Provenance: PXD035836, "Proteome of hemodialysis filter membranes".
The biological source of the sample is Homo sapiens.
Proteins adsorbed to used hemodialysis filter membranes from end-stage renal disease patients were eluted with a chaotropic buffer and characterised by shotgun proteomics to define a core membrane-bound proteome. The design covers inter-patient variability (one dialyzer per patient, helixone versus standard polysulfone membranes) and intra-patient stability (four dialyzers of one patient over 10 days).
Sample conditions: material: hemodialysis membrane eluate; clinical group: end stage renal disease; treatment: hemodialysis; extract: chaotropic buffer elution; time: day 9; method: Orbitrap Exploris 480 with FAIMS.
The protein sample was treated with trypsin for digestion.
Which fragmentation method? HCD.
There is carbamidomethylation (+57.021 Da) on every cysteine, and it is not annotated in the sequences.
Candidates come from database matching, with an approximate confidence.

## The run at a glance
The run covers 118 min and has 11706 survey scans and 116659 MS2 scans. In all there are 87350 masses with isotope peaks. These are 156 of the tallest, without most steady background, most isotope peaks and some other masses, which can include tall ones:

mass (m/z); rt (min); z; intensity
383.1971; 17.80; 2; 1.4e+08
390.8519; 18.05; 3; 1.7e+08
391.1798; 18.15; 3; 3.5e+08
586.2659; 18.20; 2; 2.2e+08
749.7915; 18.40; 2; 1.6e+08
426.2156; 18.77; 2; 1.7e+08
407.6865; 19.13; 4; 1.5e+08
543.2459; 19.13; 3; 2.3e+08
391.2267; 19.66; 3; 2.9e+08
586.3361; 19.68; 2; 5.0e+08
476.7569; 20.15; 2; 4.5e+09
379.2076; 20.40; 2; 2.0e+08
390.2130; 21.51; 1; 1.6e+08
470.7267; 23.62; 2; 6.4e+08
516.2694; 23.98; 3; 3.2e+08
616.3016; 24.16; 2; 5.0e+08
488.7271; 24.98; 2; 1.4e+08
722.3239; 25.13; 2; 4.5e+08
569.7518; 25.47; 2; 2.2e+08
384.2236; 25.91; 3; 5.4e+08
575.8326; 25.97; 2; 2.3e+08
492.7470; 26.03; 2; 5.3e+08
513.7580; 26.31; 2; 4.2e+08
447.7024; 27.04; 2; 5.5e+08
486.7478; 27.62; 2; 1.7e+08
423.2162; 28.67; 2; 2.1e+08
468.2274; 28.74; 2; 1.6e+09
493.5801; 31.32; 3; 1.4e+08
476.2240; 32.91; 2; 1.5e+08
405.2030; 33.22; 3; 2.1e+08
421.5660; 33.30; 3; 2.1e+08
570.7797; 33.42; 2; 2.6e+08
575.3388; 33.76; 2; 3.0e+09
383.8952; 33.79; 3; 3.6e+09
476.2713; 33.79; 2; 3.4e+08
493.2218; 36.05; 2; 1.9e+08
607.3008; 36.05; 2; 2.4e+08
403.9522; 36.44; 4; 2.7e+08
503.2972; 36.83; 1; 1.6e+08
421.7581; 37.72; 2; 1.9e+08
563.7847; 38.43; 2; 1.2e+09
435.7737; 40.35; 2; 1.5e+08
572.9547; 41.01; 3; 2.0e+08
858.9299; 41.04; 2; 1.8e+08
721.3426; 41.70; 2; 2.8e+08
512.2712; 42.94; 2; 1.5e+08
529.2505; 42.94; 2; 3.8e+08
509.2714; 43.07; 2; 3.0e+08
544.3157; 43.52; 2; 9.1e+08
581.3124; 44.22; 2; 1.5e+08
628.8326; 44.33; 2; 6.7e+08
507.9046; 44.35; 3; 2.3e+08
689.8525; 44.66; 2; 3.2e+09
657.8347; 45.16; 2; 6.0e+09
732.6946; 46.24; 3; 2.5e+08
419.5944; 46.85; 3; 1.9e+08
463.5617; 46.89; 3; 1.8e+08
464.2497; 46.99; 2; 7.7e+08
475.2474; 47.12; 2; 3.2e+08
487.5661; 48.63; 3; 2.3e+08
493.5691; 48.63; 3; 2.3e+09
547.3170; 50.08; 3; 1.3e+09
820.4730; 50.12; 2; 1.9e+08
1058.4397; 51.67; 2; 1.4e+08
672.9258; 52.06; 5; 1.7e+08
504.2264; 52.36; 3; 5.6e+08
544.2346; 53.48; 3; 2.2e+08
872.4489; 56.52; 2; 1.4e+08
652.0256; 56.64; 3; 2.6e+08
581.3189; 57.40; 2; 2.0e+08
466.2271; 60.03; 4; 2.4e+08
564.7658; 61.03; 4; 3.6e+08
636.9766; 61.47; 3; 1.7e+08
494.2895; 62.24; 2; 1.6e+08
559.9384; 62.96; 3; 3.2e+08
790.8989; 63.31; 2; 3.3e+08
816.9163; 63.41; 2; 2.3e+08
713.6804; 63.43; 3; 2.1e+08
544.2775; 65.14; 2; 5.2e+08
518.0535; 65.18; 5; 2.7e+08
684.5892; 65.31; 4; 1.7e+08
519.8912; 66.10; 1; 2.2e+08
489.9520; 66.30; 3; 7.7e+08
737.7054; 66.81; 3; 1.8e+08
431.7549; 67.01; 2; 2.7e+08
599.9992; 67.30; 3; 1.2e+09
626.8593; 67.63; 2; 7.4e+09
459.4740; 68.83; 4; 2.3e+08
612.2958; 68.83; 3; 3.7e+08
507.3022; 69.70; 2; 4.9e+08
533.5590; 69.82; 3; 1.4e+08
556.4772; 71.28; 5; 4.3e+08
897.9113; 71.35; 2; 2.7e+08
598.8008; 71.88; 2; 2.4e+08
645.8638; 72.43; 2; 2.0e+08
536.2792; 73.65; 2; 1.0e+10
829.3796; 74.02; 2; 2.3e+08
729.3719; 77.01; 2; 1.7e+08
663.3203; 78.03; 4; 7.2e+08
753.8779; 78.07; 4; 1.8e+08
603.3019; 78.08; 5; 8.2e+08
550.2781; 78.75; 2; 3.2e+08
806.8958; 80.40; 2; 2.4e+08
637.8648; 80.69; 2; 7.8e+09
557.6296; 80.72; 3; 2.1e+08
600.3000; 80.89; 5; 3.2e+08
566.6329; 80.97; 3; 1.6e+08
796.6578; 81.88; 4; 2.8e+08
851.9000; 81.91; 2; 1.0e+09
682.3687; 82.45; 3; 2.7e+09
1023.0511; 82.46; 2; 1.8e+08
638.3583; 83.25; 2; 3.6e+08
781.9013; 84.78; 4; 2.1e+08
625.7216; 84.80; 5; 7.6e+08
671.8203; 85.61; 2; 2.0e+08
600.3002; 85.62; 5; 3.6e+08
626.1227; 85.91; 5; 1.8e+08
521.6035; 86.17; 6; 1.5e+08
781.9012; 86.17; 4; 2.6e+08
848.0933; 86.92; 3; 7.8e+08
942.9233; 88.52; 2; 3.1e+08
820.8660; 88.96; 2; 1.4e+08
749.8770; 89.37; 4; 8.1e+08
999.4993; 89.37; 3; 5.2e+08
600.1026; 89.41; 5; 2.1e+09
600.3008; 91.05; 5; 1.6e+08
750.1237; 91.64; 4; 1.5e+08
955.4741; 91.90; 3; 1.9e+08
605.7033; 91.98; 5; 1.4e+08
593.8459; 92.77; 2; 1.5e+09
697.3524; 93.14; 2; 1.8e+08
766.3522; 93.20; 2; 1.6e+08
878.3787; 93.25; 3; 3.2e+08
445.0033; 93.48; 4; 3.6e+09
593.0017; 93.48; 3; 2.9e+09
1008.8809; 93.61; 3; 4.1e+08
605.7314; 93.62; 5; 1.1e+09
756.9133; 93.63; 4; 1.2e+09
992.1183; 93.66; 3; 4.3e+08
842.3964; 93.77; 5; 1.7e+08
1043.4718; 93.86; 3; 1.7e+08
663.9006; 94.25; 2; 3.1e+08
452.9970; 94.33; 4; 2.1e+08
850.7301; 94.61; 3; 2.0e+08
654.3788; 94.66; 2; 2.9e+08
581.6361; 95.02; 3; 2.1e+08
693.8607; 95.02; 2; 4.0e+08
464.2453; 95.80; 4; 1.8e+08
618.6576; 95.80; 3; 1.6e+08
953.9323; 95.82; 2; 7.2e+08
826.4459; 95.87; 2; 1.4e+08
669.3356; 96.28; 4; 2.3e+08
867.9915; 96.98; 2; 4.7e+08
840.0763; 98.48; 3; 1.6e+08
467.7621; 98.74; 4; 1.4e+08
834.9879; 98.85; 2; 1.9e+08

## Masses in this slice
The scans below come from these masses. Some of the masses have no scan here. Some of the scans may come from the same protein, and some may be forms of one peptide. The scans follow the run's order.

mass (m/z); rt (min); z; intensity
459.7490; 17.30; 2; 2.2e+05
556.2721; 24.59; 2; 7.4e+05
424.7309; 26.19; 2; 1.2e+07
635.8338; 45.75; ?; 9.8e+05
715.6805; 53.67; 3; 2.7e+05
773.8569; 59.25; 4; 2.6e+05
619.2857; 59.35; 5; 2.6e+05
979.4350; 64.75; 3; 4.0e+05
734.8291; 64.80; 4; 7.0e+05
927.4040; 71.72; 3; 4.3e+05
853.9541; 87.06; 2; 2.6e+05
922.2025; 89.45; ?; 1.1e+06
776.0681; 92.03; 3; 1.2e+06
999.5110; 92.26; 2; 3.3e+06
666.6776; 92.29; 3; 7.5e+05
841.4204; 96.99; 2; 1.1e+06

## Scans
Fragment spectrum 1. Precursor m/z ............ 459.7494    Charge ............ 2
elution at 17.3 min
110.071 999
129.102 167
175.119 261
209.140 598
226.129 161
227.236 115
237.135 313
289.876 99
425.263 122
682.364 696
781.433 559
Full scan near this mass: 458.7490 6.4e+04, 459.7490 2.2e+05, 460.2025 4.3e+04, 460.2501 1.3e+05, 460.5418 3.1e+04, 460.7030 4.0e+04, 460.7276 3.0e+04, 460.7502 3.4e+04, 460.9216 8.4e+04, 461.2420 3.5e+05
Identified fragments: 175.119 -> y(1) | 425.263 -> y(3) | 682.364 -> y(5) | 781.433 -> y(6) | 237.135 -> b(2) | 209.140 -> a(2) | 110.071 -> imm. H
Interpretation: HVQELHR
Reliability: very likely

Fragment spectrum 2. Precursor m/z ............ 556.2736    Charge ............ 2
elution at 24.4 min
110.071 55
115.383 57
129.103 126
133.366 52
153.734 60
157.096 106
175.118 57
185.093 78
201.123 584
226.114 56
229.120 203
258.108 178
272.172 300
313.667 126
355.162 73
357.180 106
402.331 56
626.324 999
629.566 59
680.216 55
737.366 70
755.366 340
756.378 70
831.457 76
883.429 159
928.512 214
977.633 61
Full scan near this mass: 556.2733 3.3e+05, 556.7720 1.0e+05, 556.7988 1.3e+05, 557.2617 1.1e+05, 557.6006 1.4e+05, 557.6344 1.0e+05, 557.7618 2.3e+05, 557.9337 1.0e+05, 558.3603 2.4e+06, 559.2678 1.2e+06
Identified fragments: 175.118 -> y(1) | 272.172 -> y(2) | 626.324 -> y(5) | 313.667 -> y(5)(2+) | 755.366 -> y(6) | 883.429 -> y(7) | 229.120 -> b(2) | 357.180 -> b(3) | 737.366 -> y(6)-H2O | 201.123 -> a(2) | 258.108 -> internal-QE | 355.162 -> internal-QEP
Interpretation: DLQEPQEPR
Reliability: near certain

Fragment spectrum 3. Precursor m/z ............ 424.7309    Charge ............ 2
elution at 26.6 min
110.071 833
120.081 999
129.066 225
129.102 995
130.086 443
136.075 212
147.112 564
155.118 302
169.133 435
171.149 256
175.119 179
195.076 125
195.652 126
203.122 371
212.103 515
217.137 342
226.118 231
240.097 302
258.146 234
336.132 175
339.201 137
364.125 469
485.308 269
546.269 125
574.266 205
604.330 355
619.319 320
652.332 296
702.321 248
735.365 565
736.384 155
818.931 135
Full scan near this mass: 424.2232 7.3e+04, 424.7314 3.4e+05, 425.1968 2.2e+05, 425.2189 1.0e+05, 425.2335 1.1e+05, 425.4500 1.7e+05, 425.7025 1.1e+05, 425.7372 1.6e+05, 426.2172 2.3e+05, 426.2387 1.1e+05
Identified fragments: none
Interpretation: unassigned

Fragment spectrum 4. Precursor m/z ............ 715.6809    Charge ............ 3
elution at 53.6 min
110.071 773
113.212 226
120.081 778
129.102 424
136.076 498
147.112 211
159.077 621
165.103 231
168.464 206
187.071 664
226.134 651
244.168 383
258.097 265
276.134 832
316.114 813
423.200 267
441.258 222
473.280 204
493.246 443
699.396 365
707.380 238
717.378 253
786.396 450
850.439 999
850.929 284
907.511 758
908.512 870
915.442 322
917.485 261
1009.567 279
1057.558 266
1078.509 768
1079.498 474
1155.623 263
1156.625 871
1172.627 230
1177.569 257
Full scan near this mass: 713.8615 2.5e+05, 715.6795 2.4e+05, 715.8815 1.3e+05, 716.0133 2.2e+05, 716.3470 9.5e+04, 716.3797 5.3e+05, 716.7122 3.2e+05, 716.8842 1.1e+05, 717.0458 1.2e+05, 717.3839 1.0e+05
Identified fragments: none
Interpretation: unknown

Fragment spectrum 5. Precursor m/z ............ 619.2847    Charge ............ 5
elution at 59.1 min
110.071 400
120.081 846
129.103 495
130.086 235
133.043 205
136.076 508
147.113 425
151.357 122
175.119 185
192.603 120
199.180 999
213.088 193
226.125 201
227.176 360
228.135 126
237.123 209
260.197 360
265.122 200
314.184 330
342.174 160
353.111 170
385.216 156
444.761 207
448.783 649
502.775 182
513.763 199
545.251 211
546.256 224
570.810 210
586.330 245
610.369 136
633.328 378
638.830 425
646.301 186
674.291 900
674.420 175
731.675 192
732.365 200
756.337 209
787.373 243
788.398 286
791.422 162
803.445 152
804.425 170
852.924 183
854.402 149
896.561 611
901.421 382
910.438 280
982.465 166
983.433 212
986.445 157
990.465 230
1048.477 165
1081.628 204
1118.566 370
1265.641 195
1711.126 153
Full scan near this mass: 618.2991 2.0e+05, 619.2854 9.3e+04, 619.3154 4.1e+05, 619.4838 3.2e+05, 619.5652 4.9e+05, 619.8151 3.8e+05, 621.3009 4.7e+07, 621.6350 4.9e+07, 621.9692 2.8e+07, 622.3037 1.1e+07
Identified fragments: 175.119 -> y(1) | 513.763 -> y(8)(2+) | 638.830 -> y(10)(2+) | 788.398 -> y(13)(2+) | 852.924 -> y(14)(2+) | 910.438 -> y(15)(2+) | 990.465 -> y(16)(2+) | 385.216 -> b(3) | 545.251 -> b(4) | 674.291 -> b(5) | 787.373 -> b(6) | 901.421 -> b(7) | 646.301 -> a(5) | 110.071 -> imm. H | 120.081 -> imm. F | 133.043 -> imm. C(cam) | 136.076 -> imm. Y
Interpretation: REVCELNPDCDELADHIGFQEAYRR
Reliability: near certain

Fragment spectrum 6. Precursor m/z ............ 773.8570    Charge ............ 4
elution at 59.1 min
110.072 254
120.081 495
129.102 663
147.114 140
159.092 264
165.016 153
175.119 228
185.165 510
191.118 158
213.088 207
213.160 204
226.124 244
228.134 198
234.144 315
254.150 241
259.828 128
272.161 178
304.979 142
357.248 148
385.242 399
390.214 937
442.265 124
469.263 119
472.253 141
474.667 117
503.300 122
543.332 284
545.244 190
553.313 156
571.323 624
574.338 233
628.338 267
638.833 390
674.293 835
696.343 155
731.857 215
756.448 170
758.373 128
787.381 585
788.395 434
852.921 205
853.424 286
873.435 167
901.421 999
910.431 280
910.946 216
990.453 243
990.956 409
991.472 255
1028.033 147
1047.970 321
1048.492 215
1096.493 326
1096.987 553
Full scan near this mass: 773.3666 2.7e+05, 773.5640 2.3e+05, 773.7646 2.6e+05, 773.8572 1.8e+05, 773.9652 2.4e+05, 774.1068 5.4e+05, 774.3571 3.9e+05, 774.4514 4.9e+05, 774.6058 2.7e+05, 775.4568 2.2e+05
Same neutral mass as scan 5, at another charge and at about the same time. Recurring here: scan 5's b(6), b(7), y(1), y(10)(2+), y(13)(2+), y(14)(2+), y(15)(2+) and y(16)(2+).
Identified fragments: 175.119 -> y(1) | 638.833 -> y(10)(2+) | 696.343 -> y(11)(2+) | 731.857 -> y(12)(2+) | 788.395 -> y(13)(2+) | 852.921 -> y(14)(2+) | 910.431 -> y(15)(2+) | 990.453 -> y(16)(2+) | 1047.970 -> y(17)(2+) | 1096.493 -> y(18)(2+) | 545.244 -> b(4) | 674.293 -> b(5) | 787.381 -> b(6) | 901.421 -> b(7) | 110.072 -> imm. H | 120.081 -> imm. F | 853.424 -> y(14)(2+) isotope | 990.956 -> y(16)(2+) isotope | 1096.987 -> y(18)(2+) isotope
Interpretation: REVCELNPDCDELADHIGFQEAYRR
Reliability: near certain

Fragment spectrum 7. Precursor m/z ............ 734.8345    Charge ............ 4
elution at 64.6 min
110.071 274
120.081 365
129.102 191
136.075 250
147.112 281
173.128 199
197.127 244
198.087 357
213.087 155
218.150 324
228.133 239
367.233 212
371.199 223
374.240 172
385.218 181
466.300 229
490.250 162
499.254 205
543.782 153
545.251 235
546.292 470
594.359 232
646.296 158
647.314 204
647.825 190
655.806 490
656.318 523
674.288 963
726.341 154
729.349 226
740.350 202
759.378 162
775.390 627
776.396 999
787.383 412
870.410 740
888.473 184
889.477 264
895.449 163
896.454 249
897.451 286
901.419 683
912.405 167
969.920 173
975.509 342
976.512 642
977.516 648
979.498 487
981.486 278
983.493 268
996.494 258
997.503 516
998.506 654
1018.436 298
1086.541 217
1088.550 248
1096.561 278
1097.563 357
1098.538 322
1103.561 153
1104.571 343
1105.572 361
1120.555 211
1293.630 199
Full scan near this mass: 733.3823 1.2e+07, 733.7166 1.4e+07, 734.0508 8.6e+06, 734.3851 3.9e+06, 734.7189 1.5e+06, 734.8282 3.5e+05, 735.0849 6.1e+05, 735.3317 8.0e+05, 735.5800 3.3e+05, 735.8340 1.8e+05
Relative to scan 5, this peptide measures about 156.08 Da lighter. Shared peaks include scan 5's b(3), b(4), b(5), b(6) and b(7). Shifted by that mass, divided by the ion's charge: scan 5's y(16)(2+) to 912.405 (y(15)(2+) here).
Identified fragments: 870.410 -> y(7) | 983.493 -> y(8) | 1120.555 -> y(9) | 912.405 -> y(15)(2+) | 969.920 -> y(16)(2+) | 1018.436 -> y(17)(2+) | 385.218 -> b(3) | 545.251 -> b(4) | 674.288 -> b(5) | 787.383 -> b(6) | 901.419 -> b(7) | 646.296 -> a(5) | 759.378 -> a(6) | 110.071 -> imm. H | 120.081 -> imm. F | 136.075 -> imm. Y
Interpretation: REVCELNPDCDELADHIGFQEAYR
Reliability: very likely
Further peaks fit a co-eluting peptide: VPVAVQGEDTVQSLTQGDGVAK (3+), giving 147.112 -> y(1) | 197.127 -> b(2) | 218.150 -> y(2) | 367.233 -> b(4) | 374.240 -> y(4) | 466.300 -> b(5) | 546.292 -> y(6) | 594.359 -> b(6) | 775.390 -> y(8) | 888.473 -> y(9) | 895.449 -> b(9) | 975.509 -> y(10) | 996.494 -> b(10)

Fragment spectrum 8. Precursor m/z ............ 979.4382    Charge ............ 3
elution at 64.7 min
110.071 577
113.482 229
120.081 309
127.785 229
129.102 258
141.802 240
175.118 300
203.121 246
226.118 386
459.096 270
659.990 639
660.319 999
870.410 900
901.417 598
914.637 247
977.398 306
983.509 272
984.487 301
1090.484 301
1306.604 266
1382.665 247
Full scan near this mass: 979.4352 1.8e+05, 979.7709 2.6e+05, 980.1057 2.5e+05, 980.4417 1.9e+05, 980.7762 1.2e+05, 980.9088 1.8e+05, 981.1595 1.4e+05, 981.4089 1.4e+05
The same neutral mass as scan 7, in a different charge state and at about the same time. The peaks in common include that scan's b(7), y(7) and y(8).
Identified fragments: 175.118 -> y(1) | 870.410 -> y(7) | 983.509 -> y(8) | 1306.604 -> y(11) | 901.417 -> b(7) | 977.398 -> b(16)(2+) | 110.071 -> imm. H | 120.081 -> imm. F
Interpretation: REVCELNPDCDELADHIGFQEAYR
Reliability: toss-up

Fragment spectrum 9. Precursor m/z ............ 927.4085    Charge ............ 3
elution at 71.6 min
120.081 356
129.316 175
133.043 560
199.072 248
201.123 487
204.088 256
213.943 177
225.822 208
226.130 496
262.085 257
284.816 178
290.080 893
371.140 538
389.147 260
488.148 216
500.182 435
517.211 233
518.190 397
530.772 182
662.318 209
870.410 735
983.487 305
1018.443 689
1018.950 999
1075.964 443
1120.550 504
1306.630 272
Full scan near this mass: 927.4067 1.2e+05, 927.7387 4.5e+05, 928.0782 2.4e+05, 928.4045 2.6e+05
Compared with scan 7, the neutral mass is about 156.11 Da lighter. The peaks in common include that scan's y(7), y(8), y(9) and y(17)(2+). Shifted by that mass: that scan's b(4) to 389.147 (b(3) here), b(5) to 518.190 (b(4) here).
Identified fragments: 870.410 -> y(7) | 983.487 -> y(8) | 1120.550 -> y(9) | 1018.443 -> y(17)(2+) | 389.147 -> b(3) | 518.190 -> b(4) | 371.140 -> b(3)-H2O | 500.182 -> b(4)-H2O | 201.123 -> a(2) | 262.085 -> internal-CE-CO | 290.080 -> internal-CE | 120.081 -> imm. F | 133.043 -> imm. C(cam) | 1018.950 -> y(17)(2+) isotope
Interpretation: EVCELNPDCDELADHIGFQEAYR
Reliability: very likely

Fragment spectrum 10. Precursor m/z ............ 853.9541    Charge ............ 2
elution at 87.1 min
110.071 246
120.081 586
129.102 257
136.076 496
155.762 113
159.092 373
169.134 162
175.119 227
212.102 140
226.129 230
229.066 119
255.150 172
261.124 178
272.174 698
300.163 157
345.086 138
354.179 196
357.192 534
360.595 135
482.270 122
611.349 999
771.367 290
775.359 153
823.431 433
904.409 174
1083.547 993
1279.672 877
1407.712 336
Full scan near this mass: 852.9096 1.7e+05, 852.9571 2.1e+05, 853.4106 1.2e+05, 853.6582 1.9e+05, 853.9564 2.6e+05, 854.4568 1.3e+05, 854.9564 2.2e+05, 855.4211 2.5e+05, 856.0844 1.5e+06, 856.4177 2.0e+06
Identified fragments: 175.119 -> y(1) | 272.174 -> y(2) | 611.349 -> y(5) | 823.431 -> y(7) | 1083.547 -> y(9) | 1279.672 -> y(11) | 1407.712 -> y(13) | 357.192 -> b(3) | 255.150 -> y(2)-NH3 | 261.124 -> internal-PY | 136.076 -> imm. Y | 159.092 -> imm. W
Interpretation: WLGAPVPYPDPLEPR
Reliability: near certain

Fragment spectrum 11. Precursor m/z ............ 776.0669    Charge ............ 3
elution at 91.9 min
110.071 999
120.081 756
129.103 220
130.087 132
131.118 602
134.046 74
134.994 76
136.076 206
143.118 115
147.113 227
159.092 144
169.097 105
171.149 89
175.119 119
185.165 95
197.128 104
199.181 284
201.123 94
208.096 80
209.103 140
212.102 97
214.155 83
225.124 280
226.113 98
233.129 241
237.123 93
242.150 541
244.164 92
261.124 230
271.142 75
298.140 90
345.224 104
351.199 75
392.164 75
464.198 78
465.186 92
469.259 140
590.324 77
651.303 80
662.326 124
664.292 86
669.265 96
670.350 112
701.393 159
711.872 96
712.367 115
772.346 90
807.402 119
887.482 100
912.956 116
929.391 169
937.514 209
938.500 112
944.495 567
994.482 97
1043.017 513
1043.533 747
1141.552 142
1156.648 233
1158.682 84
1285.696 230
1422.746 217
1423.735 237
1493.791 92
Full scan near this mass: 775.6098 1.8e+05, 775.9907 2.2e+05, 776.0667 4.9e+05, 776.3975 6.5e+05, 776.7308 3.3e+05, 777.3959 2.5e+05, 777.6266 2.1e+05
Identified fragments: 175.119 -> y(1) | 345.224 -> y(3) | 701.393 -> y(6) | 351.199 -> y(6)(2+) | 887.482 -> y(7) | 944.495 -> y(8) | 1156.648 -> y(10) | 1285.696 -> y(11) | 1422.746 -> y(12) | 711.872 -> y(12)(2+) | 1493.791 -> y(13) | 912.956 -> y(16)(2+) | 994.482 -> y(17)(2+) | 1043.017 -> y(18)(2+) | 242.150 -> b(2) | 225.124 -> b(2)-NH3 | 214.155 -> a(2) | 209.103 -> internal-AH | 233.129 -> internal-PY-CO | 261.124 -> internal-PY | 392.164 -> internal-PYM | 110.071 -> imm. H | 136.076 -> imm. Y | 159.092 -> imm. W | 712.367 -> y(12)(2+) isotope
Interpretation: LQPYMAEAHELVGWNLEGLR
Reliability: very likely

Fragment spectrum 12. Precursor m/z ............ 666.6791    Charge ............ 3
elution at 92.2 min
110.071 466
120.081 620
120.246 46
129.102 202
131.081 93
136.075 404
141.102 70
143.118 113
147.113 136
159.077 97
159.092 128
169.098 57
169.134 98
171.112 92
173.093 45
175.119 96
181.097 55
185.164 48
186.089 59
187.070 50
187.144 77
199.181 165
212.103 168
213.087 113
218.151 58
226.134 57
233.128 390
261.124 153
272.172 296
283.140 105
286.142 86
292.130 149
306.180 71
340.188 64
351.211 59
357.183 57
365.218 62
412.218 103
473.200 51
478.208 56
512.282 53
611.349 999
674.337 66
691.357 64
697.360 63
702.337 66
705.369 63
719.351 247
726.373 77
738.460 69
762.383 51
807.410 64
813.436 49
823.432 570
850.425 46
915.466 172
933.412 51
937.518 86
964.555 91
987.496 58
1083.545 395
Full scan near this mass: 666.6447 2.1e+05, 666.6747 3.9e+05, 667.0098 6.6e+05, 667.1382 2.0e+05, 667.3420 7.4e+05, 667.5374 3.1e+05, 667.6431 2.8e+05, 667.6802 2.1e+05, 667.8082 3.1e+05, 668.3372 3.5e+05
Relative to scan 10, the neutral mass is about 291.12 Da heavier. Shared peaks include that scan's y(1), y(2), y(5), y(7) and y(9).
Identified fragments: 175.119 -> y(1) | 272.172 -> y(2) | 611.349 -> y(5) | 306.180 -> y(5)(2+) | 726.373 -> y(6) | 823.432 -> y(7) | 412.218 -> y(7)(2+) | 1083.545 -> y(9) | 292.130 -> b(2) | 478.208 -> b(3) | 719.351 -> b(6) | 915.466 -> b(8) | 691.357 -> a(6) | 141.102 -> internal-AP-CO | 143.118 -> internal-LG-CO | 169.098 -> internal-AP | 171.112 -> internal-LG | 213.087 -> internal-PD | 233.128 -> internal-PY-CO | 261.124 -> internal-PY | 340.188 -> internal-PLE | 365.218 -> internal-APVP | 473.200 -> internal-PYPD | 136.075 -> imm. Y | 159.092 -> imm. W
Interpretation: YQWLGAPVPYPDPLEPR
Reliability: near certain

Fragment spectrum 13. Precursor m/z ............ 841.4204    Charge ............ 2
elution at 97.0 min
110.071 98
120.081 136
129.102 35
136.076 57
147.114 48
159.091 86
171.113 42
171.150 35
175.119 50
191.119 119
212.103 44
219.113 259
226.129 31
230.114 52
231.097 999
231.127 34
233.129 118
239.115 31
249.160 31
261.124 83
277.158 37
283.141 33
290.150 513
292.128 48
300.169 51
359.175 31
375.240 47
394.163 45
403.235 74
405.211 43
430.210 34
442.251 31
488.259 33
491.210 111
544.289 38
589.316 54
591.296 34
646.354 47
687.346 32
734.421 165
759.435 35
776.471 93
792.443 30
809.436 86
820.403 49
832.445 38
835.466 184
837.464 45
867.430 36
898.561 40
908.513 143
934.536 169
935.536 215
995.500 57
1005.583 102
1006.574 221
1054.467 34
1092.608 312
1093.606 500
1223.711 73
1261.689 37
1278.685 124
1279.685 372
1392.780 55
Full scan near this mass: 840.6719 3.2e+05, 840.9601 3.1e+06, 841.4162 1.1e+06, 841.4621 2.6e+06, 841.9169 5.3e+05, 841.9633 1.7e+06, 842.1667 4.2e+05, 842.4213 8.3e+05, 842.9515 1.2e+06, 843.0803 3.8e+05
Identified fragments: 231.097 -> y(2) | 394.163 -> y(3) | 491.210 -> y(4) | 687.346 -> y(6) | 277.158 -> b(2) | 867.430 -> b(6) | 995.500 -> b(8) | 249.160 -> a(2) | 405.211 -> internal-LYQ | 591.296 -> internal-LYQW | 136.076 -> imm. Y | 159.091 -> imm. W
Interpretation: YLYQWLGAPVPYPD
Reliability: long shot

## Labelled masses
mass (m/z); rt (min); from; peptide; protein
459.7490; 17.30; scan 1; HVQELHR; APOA5
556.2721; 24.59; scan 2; DLQEPQEPR; GUCA2A
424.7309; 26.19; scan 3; not assigned; -
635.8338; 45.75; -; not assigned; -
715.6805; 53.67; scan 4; not assigned; -
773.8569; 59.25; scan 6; REVCELNPDCDELADHIGFQEAYRR; BGLAP
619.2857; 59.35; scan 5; REVCELNPDCDELADHIGFQEAYRR; BGLAP
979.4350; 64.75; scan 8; REVCELNPDCDELADHIGFQEAYR (uncertain); BGLAP, if the peptide is right
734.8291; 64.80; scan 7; REVCELNPDCDELADHIGFQEAYR; BGLAP
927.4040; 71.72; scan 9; EVCELNPDCDELADHIGFQEAYR; BGLAP
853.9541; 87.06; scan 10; WLGAPVPYPDPLEPR; BGLAP
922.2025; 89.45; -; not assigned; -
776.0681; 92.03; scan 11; LQPYMAEAHELVGWNLEGLR; APOA5
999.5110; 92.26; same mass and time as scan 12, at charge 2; YQWLGAPVPYPDPLEPR; BGLAP
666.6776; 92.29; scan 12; YQWLGAPVPYPDPLEPR; BGLAP
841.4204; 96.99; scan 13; YLYQWLGAPVPYPD (only a guess); BGLAP, if the peptide is right

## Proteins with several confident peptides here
- Scans 1 and 11: 2 peptides of Apolipoprotein A-V (APOA5, Q6Q788). These scans cover residues 107-126 and 205-211 of its 366 residues.
- Scans 5, 6, 7, 9, 10 and 12: 5 peptides of Osteocalcin (BGLAP, P02818). These scans cover residues 54-95 of its 100 residues. Scans 8 and 13 may belong here too.